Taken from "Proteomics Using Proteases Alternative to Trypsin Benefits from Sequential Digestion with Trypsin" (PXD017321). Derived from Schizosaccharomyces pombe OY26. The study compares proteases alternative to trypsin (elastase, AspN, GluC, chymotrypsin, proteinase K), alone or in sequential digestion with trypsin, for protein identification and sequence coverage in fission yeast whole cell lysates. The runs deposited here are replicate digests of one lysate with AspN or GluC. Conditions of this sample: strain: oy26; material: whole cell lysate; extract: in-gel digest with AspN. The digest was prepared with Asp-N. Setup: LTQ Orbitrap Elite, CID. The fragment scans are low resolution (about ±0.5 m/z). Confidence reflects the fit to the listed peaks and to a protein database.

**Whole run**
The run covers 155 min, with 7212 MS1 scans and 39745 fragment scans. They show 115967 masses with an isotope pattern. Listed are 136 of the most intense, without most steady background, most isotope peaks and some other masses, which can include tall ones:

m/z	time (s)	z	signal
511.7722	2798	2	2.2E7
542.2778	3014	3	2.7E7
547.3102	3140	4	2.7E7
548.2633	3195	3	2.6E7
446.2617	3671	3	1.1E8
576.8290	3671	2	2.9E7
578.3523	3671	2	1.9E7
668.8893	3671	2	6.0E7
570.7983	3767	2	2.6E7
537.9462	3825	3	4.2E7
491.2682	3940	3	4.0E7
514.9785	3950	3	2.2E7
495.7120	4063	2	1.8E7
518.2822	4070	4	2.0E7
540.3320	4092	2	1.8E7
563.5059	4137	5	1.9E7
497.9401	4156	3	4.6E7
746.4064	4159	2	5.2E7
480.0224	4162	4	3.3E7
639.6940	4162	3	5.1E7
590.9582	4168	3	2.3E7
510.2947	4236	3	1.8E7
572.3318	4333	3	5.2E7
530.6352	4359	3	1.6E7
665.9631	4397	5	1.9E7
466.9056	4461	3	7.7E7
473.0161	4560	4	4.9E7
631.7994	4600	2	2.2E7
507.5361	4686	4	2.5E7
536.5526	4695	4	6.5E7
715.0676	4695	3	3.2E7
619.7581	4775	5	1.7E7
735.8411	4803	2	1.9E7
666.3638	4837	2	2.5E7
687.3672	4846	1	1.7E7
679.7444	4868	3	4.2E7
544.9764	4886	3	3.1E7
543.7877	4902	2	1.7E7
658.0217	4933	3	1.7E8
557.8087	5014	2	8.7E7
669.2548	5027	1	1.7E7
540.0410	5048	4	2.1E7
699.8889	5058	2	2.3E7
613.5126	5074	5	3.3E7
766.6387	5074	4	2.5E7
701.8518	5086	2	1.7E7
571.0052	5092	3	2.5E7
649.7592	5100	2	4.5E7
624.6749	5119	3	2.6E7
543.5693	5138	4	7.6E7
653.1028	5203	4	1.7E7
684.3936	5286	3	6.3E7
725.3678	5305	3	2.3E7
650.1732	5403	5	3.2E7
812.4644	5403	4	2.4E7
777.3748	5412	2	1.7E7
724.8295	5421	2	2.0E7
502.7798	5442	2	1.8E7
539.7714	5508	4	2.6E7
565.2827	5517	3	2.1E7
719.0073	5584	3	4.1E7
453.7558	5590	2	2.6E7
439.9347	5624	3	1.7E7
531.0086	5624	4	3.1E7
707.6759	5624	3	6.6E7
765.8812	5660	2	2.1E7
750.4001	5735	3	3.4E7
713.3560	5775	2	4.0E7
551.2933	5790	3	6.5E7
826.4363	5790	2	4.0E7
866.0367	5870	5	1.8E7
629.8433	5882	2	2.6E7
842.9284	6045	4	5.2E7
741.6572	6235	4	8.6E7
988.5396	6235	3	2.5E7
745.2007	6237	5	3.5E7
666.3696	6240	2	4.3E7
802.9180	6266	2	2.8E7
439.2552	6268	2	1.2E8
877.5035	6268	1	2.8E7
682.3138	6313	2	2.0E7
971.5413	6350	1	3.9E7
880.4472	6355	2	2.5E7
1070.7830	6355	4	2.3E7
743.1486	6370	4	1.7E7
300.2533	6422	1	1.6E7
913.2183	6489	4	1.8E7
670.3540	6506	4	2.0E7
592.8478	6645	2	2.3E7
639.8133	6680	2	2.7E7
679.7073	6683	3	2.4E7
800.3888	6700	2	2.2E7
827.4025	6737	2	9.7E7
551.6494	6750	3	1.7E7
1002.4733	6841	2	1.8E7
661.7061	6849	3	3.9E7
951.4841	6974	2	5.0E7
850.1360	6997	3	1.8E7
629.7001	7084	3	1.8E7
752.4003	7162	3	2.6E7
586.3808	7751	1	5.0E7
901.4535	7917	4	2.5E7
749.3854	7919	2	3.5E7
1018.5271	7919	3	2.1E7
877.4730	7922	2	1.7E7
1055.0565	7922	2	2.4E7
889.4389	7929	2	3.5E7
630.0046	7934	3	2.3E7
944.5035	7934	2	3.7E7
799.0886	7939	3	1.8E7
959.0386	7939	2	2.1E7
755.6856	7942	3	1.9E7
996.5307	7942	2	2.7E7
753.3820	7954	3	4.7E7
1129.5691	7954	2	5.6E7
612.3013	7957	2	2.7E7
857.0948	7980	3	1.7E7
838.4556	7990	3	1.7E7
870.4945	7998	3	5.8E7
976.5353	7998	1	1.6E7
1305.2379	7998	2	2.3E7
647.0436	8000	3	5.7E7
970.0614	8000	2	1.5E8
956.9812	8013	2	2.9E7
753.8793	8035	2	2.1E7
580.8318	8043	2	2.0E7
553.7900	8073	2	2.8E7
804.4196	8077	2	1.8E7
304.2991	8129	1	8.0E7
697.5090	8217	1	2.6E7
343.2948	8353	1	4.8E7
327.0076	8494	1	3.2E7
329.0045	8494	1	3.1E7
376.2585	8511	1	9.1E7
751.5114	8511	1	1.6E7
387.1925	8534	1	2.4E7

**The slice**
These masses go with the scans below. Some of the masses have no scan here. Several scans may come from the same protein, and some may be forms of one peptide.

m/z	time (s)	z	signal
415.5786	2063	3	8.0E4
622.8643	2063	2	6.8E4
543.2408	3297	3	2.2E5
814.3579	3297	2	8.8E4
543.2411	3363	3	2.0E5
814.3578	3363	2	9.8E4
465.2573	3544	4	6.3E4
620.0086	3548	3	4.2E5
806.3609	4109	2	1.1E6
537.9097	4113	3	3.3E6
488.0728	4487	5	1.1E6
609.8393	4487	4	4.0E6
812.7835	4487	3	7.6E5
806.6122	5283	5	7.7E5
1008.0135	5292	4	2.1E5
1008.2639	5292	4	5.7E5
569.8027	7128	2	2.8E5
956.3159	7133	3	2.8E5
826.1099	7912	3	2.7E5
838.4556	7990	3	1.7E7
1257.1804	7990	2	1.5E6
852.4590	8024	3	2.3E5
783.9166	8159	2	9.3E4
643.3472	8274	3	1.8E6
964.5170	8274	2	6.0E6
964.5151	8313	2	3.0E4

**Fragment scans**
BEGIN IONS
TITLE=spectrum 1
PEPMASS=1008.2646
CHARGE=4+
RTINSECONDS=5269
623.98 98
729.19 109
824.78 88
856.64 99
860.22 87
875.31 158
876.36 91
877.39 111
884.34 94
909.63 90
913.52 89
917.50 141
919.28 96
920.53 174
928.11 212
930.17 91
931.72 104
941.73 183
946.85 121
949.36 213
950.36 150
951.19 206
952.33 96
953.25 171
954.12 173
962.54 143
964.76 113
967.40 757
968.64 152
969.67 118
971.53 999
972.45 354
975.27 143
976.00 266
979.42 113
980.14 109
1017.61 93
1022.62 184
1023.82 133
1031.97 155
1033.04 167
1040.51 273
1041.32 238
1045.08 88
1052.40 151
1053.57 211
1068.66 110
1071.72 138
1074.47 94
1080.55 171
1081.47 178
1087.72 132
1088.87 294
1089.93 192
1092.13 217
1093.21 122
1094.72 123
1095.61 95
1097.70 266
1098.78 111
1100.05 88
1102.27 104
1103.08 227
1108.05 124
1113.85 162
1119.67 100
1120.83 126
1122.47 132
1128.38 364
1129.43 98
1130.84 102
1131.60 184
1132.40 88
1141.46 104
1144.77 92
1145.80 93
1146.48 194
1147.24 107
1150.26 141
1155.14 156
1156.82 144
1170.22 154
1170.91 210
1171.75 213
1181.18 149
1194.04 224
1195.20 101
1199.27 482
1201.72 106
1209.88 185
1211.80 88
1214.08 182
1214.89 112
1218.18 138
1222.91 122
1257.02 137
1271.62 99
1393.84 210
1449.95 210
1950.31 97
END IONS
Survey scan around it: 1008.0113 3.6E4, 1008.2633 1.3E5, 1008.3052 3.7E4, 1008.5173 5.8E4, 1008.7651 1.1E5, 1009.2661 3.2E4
Match: DTSMSAYMSSRKTFEINPKSPIIAELKKKVEENGAE with an M+1 precursor (98%)
Fragment ions:
875.31	y8
876.36	y8 iso1
1040.51	y19²⁺
1097.70	y20²⁺
1128.38	b30³⁺
1131.60	y10 or b20²⁺
1199.27	y32³⁺
1449.95	b26²⁺

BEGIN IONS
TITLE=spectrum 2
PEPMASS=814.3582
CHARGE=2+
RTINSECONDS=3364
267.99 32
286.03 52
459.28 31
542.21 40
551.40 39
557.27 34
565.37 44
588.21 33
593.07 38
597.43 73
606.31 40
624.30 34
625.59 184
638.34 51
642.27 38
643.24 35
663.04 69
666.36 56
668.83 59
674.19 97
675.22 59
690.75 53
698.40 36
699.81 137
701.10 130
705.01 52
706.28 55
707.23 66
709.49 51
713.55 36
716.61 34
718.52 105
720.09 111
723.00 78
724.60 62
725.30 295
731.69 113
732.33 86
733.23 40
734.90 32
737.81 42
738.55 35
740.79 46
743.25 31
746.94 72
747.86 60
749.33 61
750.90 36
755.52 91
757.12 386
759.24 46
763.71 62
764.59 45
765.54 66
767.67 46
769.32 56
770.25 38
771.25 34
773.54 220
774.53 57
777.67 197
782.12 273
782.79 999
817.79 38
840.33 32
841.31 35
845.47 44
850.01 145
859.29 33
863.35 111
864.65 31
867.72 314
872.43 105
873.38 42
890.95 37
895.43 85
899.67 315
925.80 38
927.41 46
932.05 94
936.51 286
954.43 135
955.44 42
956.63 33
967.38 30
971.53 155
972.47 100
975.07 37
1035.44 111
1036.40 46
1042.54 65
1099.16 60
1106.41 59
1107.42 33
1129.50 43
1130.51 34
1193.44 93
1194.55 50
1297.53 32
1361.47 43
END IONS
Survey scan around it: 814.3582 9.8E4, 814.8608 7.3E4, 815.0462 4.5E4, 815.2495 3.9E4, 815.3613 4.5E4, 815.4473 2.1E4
Match: DTSMSAYM(ox)SSRKTF (99%)
Fragment ions:
286.03	b3-H2O
551.40	y4
593.07	b6
638.34	y5
725.30	y6
731.69	b13²⁺
757.12	y13²⁺
872.43	y7
873.38	y7 iso1
1035.44	y8
1036.40	y8 iso1
1106.41	y9
1107.42	y9 iso1
1193.44	y10
1194.55	y10 iso1
1361.47	b12

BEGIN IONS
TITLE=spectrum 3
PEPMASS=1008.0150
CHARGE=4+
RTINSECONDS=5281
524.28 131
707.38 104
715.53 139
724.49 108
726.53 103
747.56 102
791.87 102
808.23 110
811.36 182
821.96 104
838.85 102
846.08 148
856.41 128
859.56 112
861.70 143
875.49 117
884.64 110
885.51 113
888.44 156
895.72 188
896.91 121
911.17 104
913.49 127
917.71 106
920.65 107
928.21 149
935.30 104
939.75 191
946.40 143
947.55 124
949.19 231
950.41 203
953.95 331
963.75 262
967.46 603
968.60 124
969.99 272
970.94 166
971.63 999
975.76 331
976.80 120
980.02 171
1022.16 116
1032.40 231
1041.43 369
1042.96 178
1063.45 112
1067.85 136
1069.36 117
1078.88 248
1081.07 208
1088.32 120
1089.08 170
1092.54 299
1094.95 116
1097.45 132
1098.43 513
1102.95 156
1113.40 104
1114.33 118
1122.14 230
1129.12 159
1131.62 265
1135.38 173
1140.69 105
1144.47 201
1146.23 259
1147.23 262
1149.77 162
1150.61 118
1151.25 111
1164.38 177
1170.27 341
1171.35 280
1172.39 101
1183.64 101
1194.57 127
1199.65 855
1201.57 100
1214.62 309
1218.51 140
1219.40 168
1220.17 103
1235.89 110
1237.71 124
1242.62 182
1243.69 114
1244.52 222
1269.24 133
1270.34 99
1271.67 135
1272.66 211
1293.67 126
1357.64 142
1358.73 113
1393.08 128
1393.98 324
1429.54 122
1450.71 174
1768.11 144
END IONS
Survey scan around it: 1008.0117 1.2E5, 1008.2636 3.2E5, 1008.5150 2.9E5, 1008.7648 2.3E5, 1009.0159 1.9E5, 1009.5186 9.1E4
Match: DTSMSAYMSSRKTFEINPKSPIIAELKKKVEENGAE (90%)
Fragment ions:
875.49	y8
928.21	y17²⁺
975.76	b17²⁺
1088.32	b19²⁺
1131.62	y10 or b20²⁺
1170.27	y31³⁺
1244.52	y11
1393.08	b25²⁺
1768.11	y16

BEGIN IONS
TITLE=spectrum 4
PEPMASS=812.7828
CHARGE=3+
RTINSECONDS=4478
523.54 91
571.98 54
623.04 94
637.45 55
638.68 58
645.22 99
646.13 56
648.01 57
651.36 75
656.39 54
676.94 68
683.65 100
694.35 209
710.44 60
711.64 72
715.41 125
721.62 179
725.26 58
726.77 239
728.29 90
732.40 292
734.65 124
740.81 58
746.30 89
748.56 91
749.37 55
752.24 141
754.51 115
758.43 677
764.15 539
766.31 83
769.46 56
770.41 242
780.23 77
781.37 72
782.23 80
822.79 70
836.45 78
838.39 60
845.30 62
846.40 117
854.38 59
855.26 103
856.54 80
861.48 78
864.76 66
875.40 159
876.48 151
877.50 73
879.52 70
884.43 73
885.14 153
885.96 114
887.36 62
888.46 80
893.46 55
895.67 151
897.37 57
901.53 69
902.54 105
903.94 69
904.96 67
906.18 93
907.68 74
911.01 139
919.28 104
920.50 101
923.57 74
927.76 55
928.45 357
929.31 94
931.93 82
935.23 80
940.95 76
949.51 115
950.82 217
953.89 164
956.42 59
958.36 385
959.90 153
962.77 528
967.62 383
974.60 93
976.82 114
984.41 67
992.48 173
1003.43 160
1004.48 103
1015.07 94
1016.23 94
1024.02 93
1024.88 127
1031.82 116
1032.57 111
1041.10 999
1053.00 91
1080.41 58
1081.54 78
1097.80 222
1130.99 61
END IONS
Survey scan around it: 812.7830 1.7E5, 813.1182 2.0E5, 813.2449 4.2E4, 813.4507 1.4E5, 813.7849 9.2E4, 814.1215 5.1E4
Match: EINPKSPIIAELKKKVEENGAE (99%)
Fragment ions:
623.04	y11²⁺
766.31	b7
861.48	b8-H2O
875.40	y8
879.52	b8
928.45	y17²⁺
992.48	b9
1003.43	y9
1004.48	y9 iso1
1024.02	b18²⁺
1097.80	y20²⁺

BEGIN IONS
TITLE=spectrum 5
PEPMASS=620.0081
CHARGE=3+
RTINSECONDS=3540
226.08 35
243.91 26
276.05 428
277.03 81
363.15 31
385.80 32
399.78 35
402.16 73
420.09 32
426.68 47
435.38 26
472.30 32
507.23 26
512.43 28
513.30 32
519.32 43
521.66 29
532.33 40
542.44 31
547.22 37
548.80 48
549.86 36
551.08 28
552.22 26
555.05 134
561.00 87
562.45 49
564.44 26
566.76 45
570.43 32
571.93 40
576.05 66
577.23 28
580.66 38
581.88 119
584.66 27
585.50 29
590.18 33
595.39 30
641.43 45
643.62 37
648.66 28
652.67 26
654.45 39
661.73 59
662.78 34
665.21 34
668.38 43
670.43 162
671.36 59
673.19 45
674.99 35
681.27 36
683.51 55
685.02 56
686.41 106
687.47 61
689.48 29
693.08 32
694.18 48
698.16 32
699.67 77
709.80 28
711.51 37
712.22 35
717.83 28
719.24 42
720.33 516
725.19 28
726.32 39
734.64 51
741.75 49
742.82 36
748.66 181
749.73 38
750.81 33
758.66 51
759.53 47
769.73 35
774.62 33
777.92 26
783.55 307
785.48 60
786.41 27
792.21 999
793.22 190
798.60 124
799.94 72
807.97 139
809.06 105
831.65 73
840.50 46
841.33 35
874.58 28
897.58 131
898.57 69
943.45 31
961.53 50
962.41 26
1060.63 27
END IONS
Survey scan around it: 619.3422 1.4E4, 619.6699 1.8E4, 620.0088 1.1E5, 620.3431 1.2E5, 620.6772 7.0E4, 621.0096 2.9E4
Match: DKVEKVVVSNKIVGSPC(cam) (99%)
Fragment ions:
276.05	y2
363.15	y3
519.32	y5
555.05	b16-H2O³⁺ or b16-NH3³⁺
561.00	b16³⁺
581.88	y16³⁺
670.43	b12²⁺
720.33	b13²⁺
748.66	b14²⁺
792.21	b15²⁺
798.60	b7
807.97	y15²⁺
874.58	y8
897.58	b8
898.57	b8 iso1
961.53	y9
962.41	y9 iso1
1060.63	y10

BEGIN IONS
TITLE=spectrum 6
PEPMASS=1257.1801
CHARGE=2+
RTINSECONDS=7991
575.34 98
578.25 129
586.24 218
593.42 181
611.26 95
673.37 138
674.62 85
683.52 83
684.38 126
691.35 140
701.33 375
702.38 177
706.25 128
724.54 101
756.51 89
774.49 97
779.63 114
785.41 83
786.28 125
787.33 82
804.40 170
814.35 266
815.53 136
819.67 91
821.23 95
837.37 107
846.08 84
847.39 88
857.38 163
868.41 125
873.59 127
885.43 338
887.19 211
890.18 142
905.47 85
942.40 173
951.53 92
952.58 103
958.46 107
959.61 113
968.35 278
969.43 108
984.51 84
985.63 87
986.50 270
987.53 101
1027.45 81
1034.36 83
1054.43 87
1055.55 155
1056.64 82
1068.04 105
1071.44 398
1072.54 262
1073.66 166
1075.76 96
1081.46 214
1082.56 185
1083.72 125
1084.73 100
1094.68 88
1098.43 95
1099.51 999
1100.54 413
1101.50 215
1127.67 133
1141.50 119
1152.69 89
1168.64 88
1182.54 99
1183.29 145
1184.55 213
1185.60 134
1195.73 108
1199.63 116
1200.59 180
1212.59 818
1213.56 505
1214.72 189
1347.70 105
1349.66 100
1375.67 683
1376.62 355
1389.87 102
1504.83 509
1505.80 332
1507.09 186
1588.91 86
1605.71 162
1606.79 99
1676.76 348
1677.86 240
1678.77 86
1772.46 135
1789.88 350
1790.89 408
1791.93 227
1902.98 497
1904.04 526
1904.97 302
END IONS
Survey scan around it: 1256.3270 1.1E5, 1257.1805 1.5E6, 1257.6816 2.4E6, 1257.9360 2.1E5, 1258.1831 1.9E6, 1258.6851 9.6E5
Match: DRSVKDLATILYETALLSSGFTL (99%)
Fragment ions:
586.24	b5
611.26	y6
673.37	a6
701.33	b6
702.38	b6 iso1
786.28	a7
814.35	b7
815.53	b7 iso1
837.37	y8
857.38	a8
868.41	b8-NH3
885.43	b8
958.46	a9
968.35	b9-H2O
986.50	b9
987.53	b9 iso1
1081.46	b10-H2O
1099.51	b10
1100.54	b10 iso1
1199.63	y22²⁺
1212.59	b11
1213.56	b11 iso1
1347.70	a12
1375.67	b12
1376.62	b12 iso1
1504.83	b13
1505.80	b13 iso1
1605.71	b14
1606.79	b14 iso1
1676.76	b15
1677.86	b15 iso1
1789.88	b16
1790.89	b16 iso1
1902.98	b17
1904.04	b17 iso1

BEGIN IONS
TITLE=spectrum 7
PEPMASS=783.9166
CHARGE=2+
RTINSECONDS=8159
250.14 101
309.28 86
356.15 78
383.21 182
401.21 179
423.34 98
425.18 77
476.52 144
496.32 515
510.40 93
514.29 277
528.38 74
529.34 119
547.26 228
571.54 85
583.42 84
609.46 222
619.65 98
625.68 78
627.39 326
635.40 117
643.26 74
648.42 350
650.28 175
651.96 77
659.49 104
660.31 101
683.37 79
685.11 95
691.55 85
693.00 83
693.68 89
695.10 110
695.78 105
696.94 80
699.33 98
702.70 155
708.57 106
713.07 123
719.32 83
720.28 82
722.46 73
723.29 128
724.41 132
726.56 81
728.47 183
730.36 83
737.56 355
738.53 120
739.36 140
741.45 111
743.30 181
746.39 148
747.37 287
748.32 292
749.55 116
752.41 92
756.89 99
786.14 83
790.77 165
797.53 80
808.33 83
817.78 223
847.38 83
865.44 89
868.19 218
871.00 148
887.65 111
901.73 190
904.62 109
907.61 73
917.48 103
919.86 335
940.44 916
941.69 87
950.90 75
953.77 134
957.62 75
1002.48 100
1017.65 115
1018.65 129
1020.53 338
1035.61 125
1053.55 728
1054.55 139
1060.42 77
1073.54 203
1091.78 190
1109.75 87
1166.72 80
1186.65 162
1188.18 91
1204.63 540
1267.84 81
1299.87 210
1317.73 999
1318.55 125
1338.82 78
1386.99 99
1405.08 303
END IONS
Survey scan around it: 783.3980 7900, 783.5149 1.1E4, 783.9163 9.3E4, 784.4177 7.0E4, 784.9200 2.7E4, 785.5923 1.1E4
Match: DLATILYETALLSSG (99%)
Fragment ions:
250.14	y3
383.21	b4-H2O
401.21	b4
496.32	b5-H2O
514.29	b5
529.34	y6-H2O
547.26	y6
609.46	b6-H2O
627.39	b6
648.42	y7
940.44	y9
1002.48	b9-H2O
1020.53	b9
1053.55	y10
1054.55	y10 iso1
1073.54	b10-H2O
1166.72	y11
1186.65	b11-H2O
1204.63	b11
1317.73	b12
1318.55	b12 iso1
1338.82	y13

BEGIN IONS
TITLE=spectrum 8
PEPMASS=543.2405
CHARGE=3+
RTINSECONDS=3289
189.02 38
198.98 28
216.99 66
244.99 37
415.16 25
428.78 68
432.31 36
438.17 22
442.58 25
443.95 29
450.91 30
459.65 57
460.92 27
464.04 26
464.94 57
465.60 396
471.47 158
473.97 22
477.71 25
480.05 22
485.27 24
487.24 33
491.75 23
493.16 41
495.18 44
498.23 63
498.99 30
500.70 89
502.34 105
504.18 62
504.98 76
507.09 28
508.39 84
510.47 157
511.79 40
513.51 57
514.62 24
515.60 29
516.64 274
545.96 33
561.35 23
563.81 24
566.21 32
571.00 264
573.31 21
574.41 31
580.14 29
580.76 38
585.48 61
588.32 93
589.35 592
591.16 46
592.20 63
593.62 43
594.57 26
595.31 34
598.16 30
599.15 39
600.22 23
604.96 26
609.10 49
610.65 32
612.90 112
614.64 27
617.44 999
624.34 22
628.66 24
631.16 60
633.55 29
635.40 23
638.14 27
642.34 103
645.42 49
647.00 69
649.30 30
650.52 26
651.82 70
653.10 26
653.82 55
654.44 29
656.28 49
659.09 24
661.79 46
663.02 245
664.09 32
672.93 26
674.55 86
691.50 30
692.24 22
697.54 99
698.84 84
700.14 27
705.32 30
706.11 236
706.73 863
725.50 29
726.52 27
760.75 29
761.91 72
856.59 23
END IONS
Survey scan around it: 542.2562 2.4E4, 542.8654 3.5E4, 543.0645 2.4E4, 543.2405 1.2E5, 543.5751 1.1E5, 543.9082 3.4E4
Match: DTSM(ox)SAYMSSRKTF (99%)
Fragment ions:
216.99	b2
471.47	y12³⁺
510.47	y8²⁺
589.35	y10²⁺
617.44	b11²⁺
663.02	y11²⁺
697.54	y12-H2O²⁺
706.73	y12²⁺

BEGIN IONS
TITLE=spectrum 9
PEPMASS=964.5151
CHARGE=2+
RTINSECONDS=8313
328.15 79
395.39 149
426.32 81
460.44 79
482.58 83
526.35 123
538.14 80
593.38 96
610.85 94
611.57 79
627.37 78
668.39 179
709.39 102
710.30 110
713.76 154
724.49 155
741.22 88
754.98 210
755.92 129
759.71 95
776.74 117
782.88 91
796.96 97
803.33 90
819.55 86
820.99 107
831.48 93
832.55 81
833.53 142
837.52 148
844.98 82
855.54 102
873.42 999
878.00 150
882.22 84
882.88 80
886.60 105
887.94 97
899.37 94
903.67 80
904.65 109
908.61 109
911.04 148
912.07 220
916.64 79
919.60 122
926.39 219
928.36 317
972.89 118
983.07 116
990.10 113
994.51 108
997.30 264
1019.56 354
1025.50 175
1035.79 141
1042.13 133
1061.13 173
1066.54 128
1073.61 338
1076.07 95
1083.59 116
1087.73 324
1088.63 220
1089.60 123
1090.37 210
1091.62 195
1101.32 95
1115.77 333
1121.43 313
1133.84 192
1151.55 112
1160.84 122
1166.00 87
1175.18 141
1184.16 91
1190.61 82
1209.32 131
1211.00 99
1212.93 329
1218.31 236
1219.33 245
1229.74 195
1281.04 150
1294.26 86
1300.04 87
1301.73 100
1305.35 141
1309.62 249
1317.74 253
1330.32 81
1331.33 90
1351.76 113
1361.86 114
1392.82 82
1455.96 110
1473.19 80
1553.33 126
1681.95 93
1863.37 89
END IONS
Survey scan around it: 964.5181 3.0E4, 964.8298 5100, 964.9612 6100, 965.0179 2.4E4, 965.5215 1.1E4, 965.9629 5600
Against scan 7, this peptide measures about 361.20 Da heavier. The peaks in common include scan 7's b6 and b12. Shifted by that mass: scan 7's y3 to 611.57 (y6 here), y6 to 908.61 (y9 here), y9 to 1301.73 (y12 here).
Match: DLATILYETALLSSGFTL (90%)
Fragment ions:
593.38	y6-H2O
611.57	y6
627.37	b6
724.49	y7
819.55	y8-H2O
837.52	y8
908.61	y9
919.60	b8
1073.61	b10-H2O
1091.62	b10
1301.73	y12
1317.74	b12
1681.95	y16-H2O

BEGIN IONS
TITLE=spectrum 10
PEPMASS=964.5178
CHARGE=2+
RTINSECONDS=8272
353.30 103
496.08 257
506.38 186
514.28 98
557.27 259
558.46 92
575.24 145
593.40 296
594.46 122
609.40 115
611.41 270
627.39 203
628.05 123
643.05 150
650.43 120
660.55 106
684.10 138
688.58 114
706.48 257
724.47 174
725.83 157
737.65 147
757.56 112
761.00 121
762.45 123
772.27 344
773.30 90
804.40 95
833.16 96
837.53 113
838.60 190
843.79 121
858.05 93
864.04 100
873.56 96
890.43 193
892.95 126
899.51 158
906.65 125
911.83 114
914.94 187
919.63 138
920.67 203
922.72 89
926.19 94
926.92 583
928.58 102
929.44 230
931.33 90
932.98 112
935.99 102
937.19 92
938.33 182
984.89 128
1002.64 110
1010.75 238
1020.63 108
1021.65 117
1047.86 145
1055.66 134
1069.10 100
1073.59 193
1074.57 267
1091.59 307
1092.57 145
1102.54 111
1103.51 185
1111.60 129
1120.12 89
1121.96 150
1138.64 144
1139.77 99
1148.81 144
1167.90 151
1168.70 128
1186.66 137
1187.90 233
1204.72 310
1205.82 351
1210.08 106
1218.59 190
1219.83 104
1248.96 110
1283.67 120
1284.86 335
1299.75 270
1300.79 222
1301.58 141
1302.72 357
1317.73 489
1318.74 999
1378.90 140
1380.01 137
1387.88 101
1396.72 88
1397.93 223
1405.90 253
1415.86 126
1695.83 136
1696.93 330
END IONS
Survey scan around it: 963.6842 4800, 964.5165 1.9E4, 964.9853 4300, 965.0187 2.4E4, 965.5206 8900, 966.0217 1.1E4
Same precursor as scan 9. Recurring here: scan 9's b6, b8, b10, b12, y6, y7 and y8.
Match: DLATILYETALLSSGFTL (99%)
Fragment ions:
514.28	b5
609.40	b6-H2O
611.41	y6
627.39	b6
724.47	y7
762.45	a7
837.53	y8
919.63	b8
1020.63	b9
1073.59	b10-H2O
1091.59	b10
1092.57	b10 iso1
1138.64	y11
1139.77	y11 iso1
1186.66	b11-H2O
1204.72	b11
1283.67	y12-H2O
1299.75	b12-H2O
1300.79	b12-H2O iso1
1317.73	b12
1396.72	y13-H2O
1695.83	b16

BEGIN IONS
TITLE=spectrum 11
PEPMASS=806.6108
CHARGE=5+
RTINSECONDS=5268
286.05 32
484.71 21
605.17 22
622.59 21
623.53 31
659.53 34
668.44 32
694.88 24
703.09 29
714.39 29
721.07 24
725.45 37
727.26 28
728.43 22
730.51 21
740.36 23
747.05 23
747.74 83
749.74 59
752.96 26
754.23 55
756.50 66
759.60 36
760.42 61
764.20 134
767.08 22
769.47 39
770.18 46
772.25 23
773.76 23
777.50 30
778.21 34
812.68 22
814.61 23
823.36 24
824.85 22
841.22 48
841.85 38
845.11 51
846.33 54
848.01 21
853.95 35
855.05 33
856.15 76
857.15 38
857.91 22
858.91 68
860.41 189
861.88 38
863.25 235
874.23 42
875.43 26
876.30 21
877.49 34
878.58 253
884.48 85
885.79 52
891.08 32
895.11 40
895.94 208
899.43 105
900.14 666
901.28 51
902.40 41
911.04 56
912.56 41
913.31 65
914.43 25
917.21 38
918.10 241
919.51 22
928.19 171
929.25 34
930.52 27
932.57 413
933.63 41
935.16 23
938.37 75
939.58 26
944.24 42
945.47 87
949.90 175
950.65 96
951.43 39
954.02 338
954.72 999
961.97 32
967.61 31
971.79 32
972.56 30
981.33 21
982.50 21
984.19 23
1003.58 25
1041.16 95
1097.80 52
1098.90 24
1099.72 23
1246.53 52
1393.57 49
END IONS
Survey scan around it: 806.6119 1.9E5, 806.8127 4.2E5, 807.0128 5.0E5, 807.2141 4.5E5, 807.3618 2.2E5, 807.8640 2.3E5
Match: DTSMSAYMSSRKTFEINPKSPIIAELKKKVEENGAE (90%)
Fragment ions:
764.20	y21-H2O³⁺ or y21-NH3³⁺
884.48	y16²⁺
895.94	y24³⁺
928.19	y17²⁺
932.57	y25-H2O³⁺ or y25-NH3³⁺
1003.58	y9

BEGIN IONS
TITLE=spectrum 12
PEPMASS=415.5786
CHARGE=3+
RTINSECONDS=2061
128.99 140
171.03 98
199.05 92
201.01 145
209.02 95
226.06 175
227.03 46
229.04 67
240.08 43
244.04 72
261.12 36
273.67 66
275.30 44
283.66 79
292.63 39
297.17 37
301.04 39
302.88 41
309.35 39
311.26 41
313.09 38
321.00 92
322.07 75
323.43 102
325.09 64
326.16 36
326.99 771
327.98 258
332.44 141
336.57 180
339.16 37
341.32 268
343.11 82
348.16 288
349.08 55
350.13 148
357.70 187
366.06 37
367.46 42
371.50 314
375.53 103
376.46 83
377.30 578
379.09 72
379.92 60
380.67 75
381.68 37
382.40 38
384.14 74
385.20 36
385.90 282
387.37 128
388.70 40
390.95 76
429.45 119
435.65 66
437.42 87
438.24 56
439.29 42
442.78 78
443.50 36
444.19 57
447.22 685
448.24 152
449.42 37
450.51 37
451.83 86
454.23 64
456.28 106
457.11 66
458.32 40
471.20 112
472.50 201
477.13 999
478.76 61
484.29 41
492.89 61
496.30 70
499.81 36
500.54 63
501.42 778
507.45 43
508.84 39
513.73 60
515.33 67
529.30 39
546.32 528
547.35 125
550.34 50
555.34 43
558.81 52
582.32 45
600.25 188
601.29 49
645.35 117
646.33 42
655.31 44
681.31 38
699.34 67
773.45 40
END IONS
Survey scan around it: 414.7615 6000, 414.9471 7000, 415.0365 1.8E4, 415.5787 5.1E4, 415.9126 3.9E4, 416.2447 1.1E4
Compared with scan 5, the neutral mass is about 613.29 Da lighter. Moved by the same mass, divided by the ion's charge: scan 5's y8 to 261.12 (y2 here), y9 to 348.16 (y3 here), y10 to 447.22 (y4 here), y15²⁺ to 501.42 (y9²⁺ here), y16³⁺ to 377.30 (y10³⁺ here).
Match: DKVEKVVVSNK (99%)
Fragment ions:
201.01	b5³⁺
226.06	b2-H2O
261.12	y2
323.43	y6²⁺
341.32	b6-H2O²⁺
343.11	b3
348.16	y3
350.13	b6²⁺
377.30	y10³⁺
387.37	y7²⁺
447.22	y4
448.24	y4 iso1
451.83	y8²⁺
454.23	b4-H2O
501.42	y9²⁺
546.32	y5
547.35	y5 iso1
600.25	b5
601.29	b5 iso1
645.35	y6
646.33	y6 iso1
699.34	b6
773.45	y7

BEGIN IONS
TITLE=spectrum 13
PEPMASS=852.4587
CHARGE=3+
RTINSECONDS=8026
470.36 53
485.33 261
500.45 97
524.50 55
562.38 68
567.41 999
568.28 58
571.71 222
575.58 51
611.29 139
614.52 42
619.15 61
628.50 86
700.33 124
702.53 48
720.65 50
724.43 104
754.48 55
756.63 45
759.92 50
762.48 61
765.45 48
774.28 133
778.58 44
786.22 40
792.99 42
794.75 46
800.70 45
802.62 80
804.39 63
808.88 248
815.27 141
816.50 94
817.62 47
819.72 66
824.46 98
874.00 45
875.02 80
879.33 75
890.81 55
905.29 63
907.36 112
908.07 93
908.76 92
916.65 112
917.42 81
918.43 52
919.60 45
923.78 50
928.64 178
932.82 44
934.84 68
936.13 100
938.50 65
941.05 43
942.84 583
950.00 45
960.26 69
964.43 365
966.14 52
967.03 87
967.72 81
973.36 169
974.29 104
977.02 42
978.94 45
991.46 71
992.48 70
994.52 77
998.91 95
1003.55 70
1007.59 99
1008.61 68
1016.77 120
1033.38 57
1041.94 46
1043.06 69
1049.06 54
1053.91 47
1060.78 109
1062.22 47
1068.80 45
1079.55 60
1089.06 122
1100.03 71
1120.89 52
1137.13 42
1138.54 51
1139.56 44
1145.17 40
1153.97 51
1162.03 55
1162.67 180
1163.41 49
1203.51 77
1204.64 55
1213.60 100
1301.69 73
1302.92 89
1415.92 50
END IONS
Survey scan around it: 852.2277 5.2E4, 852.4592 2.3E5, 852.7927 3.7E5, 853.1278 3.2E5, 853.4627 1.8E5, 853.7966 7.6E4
Compared with scan 10, the neutral mass is about 627.33 Da heavier. Recurring here: that scan's y6, y7 and y11.
Match: (ac)-DRSVKDLATILYETALLSSGFTL (70%)
Fragment ions:
500.45	b4
571.71	b10²⁺
611.29	y6
724.43	y7
774.28	b13²⁺
808.88	b22³⁺
824.46	b14²⁺
908.76	y9
916.65	b16²⁺
964.43	b17-H2O²⁺ or b17-NH3²⁺
973.36	b17²⁺
1007.59	b18-H2O²⁺
1016.77	b18²⁺
1089.06	b20²⁺
1138.54	y11
1139.56	y11 iso1
1301.69	y12

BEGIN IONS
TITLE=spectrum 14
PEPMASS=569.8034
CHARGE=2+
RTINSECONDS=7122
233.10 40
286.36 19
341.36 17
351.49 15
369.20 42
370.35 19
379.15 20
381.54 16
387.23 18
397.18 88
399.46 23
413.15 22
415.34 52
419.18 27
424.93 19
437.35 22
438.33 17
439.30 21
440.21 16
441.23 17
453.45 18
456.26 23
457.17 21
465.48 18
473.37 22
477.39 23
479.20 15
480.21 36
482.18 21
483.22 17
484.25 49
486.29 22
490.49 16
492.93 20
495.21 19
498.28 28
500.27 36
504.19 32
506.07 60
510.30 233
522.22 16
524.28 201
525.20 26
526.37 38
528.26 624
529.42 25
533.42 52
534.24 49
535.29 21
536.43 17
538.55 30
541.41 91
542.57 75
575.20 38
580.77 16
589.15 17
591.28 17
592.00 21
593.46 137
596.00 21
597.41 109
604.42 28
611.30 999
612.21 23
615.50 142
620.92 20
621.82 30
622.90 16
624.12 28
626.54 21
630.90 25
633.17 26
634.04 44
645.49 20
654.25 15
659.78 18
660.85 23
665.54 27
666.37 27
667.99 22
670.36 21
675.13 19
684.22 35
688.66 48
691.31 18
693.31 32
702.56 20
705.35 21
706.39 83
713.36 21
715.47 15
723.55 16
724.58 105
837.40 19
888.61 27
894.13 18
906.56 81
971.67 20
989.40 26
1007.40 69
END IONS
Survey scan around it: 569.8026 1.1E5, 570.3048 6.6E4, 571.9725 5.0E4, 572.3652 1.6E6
Compared with scan 9, the neutral mass is about 789.42 Da lighter. Shared peaks include that scan's y6 and y7. Moved by the same mass: scan 9's b12 to 528.26 (b5 here).
Match: ETALLSSGFTL (99%)
Fragment ions:
233.10	y2
397.18	b4-H2O
415.34	b4
437.35	y4
510.30	b5-H2O
524.28	y5
525.20	y5 iso1
528.26	b5
529.42	b5 iso1
597.41	b6-H2O
611.30	y6
612.21	y6 iso1
615.50	b6
706.39	y7-H2O
724.58	y7
906.56	b9
989.40	b10-H2O
1007.40	b10

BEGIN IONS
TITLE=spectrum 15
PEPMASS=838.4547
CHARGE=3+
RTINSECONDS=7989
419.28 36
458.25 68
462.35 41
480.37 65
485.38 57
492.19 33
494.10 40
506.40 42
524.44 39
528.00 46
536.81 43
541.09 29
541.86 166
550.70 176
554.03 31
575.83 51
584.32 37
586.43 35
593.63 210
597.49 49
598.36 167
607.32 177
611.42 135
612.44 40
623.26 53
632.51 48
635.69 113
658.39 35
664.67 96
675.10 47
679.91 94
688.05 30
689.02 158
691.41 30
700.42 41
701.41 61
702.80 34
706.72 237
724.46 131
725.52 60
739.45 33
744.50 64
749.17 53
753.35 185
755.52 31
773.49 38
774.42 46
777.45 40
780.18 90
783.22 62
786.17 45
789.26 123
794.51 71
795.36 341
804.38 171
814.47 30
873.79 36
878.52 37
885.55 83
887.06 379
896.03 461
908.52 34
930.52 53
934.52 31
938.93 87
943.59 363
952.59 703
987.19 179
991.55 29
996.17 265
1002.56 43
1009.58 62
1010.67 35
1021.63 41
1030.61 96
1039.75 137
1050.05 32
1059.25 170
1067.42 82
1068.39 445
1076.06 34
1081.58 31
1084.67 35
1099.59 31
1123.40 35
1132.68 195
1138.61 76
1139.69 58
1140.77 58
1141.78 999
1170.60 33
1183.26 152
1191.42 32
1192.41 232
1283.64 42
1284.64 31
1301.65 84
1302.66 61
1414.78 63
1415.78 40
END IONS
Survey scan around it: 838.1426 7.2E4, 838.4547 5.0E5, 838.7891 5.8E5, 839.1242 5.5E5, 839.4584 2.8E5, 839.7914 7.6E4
The same neutral mass as scan 6, at another charge and at about the same time. Recurring here: scan 6's b5, b6, b7, b8, b10 and y6.
Match: DRSVKDLATILYETALLSSGFTL (98%)
Fragment ions:
419.28	y4-H2O
458.25	b4
550.70	b10²⁺
586.43	b5
607.32	b11²⁺
611.42	y6
612.44	y6 iso1
701.41	b6
724.46	y7
725.52	y7 iso1
753.35	b13²⁺
814.47	b7
885.55	b8
908.52	y9
991.55	y10-H2O
1009.58	y10
1010.67	y10 iso1
1067.42	b20²⁺
1081.58	b10-H2O
1099.59	b10
1138.61	y11
1139.69	y11 iso1
1301.65	y12
1302.66	y12 iso1
1414.78	y13
1415.78	y13 iso1

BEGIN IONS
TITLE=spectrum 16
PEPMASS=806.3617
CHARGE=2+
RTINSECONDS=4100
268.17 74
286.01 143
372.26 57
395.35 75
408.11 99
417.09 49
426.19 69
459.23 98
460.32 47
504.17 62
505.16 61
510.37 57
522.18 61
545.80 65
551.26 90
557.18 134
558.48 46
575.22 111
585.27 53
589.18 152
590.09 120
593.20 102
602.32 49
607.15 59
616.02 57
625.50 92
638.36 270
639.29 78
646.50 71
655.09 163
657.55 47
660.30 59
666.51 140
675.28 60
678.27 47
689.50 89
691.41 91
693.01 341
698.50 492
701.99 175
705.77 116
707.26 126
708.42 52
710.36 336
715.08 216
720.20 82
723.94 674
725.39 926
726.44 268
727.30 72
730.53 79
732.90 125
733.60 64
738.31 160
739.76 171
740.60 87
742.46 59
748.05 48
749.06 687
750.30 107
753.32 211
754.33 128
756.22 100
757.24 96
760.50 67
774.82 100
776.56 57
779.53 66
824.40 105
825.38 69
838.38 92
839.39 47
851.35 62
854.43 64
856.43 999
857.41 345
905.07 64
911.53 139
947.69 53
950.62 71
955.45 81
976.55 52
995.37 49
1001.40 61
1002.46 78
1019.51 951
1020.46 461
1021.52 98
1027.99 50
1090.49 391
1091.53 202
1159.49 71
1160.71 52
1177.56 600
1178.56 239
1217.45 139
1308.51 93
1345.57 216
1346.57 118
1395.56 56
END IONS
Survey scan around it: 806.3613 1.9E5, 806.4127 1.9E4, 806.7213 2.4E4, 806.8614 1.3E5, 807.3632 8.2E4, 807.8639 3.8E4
Compared with scan 8, the neutral mass is about 15.99 Da lighter. Recurring here: scan 8's y8²⁺. Moved by the same mass, divided by the ion's charge: that scan's y11²⁺ to 655.09, y12²⁺ to 698.50.
Match: DTSMSAYMSSRKTF (99%)
Fragment ions:
286.01	b3-H2O
395.35	y3
417.09	b4-H2O
504.17	b5-H2O
510.37	y8²⁺
522.18	b5
545.80	y9²⁺
551.26	y4
575.22	b6-H2O
593.20	b6
638.36	y5
639.29	y5 iso1
655.09	y11²⁺
689.50	y12-H2O²⁺
698.50	y12²⁺
723.94	b13²⁺
725.39	y6
726.44	y6 iso1
738.31	b7-H2O
749.06	y13²⁺
756.22	b7
838.38	y7-H2O
856.43	y7
857.41	y7 iso1
1001.40	y8-H2O
1002.46	y8-NH3
1019.51	y8
1020.46	y8 iso1
1090.49	y9
1091.53	y9 iso1
1159.49	y10-H2O
1177.56	y10
1178.56	y10 iso1
1217.45	b11
1308.51	y11
1345.57	b12
1346.57	b12 iso1
1395.56	y12

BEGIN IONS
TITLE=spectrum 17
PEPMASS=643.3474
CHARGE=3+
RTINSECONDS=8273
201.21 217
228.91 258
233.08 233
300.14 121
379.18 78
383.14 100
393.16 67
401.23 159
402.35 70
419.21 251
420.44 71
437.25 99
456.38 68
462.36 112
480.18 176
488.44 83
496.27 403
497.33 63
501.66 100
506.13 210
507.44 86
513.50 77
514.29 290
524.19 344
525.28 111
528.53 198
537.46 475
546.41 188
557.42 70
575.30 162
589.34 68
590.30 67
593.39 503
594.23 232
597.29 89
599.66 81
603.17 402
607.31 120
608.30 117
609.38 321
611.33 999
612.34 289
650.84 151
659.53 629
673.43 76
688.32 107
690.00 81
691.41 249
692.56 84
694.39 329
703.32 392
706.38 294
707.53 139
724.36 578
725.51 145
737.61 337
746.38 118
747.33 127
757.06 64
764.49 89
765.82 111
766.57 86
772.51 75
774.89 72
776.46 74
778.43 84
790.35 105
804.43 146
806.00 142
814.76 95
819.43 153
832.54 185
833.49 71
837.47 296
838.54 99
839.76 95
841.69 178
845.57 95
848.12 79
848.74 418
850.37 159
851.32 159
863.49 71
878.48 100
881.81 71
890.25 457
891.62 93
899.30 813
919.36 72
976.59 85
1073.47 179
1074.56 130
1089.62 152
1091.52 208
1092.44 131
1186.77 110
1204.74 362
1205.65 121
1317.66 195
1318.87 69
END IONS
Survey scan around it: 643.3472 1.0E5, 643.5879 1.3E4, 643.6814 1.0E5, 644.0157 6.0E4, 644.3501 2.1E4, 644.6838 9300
The same neutral mass as scan 10, in a different charge state and at about the same time. Recurring here: that scan's b5, b8, b10, b11, b12, y6, y7 and y8.
Match: DLATILYETALLSSGFTL (99%)
Fragment ions:
201.21	a2 or b4²⁺
233.08	y2
300.14	b3
383.14	b4-H2O
401.23	b4
419.21	y4-H2O
437.25	y4
496.27	b5-H2O
497.33	b5-H2O iso1
514.29	b5
524.19	y5
525.28	y5 iso1
537.46	b10-H2O²⁺
546.41	b10²⁺
603.17	b11²⁺
609.38	b6-H2O
611.33	y6
612.34	y6 iso1
659.53	b12²⁺
703.32	b13²⁺
706.38	y7-H2O
707.53	y7-H2O iso1
724.36	y7
725.51	y7 iso1
737.61	b14-H2O²⁺
746.38	b14²⁺
772.51	b7-H2O
774.89	b15²⁺
790.35	b7
819.43	y8-H2O
837.47	y8
838.54	y8 iso1
848.74	b16²⁺
890.25	b17-H2O²⁺
899.30	b17²⁺
919.36	b8
1091.52	b10
1092.44	b10 iso1
1204.74	b11
1205.65	b11 iso1
1317.66	b12

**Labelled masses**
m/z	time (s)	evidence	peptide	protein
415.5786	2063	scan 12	DKVEKVVVSNK	swo1
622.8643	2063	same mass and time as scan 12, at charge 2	DKVEKVVVSNK	swo1
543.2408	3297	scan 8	DTSM(ox)SAYMSSRKTF	swo1
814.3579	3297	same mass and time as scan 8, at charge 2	DTSM(ox)SAYMSSRKTF	swo1
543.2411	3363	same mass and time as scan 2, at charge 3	DTSMSAYM(ox)SSRKTF	swo1
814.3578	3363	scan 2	DTSMSAYM(ox)SSRKTF	swo1
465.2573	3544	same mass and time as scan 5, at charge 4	DKVEKVVVSNKIVGSPC(cam)	swo1
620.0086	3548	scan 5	DKVEKVVVSNKIVGSPC(cam)	swo1
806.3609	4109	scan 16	DTSMSAYMSSRKTF	swo1
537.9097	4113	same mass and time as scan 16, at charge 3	DTSMSAYMSSRKTF	swo1
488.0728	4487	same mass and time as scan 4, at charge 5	EINPKSPIIAELKKKVEENGAE	swo1
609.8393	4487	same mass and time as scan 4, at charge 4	EINPKSPIIAELKKKVEENGAE	swo1
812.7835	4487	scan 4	EINPKSPIIAELKKKVEENGAE	swo1
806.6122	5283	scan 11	DTSMSAYMSSRKTFEINPKSPIIAELKKKVEENGAE	swo1
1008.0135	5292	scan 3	DTSMSAYMSSRKTFEINPKSPIIAELKKKVEENGAE	swo1
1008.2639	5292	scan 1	DTSMSAYMSSRKTFEINPKSPIIAELKKKVEENGAE with an M+1 precursor	swo1
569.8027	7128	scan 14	ETALLSSGFTL	swo1
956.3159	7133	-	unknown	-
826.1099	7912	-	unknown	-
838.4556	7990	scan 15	DRSVKDLATILYETALLSSGFTL	swo1
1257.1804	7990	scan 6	DRSVKDLATILYETALLSSGFTL	swo1
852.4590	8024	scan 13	(ac)-DRSVKDLATILYETALLSSGFTL (uncertain)	swo1, if the peptide is right
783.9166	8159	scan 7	DLATILYETALLSSG	swo1
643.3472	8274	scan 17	DLATILYETALLSSGFTL	swo1
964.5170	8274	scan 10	DLATILYETALLSSGFTL	swo1
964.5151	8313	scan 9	DLATILYETALLSSGFTL	swo1

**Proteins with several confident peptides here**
- Scans 1, 2, 3, 4, 5, 6, 7, 8, 9, 10, 11, 12, 14, 15, 16 and 17: 9 peptides of Heat shock protein 90 homolog (swo1, P41887). These scans cover residues 556-572 and 596-654 of its 704 residues. Scan 13 may belong here too.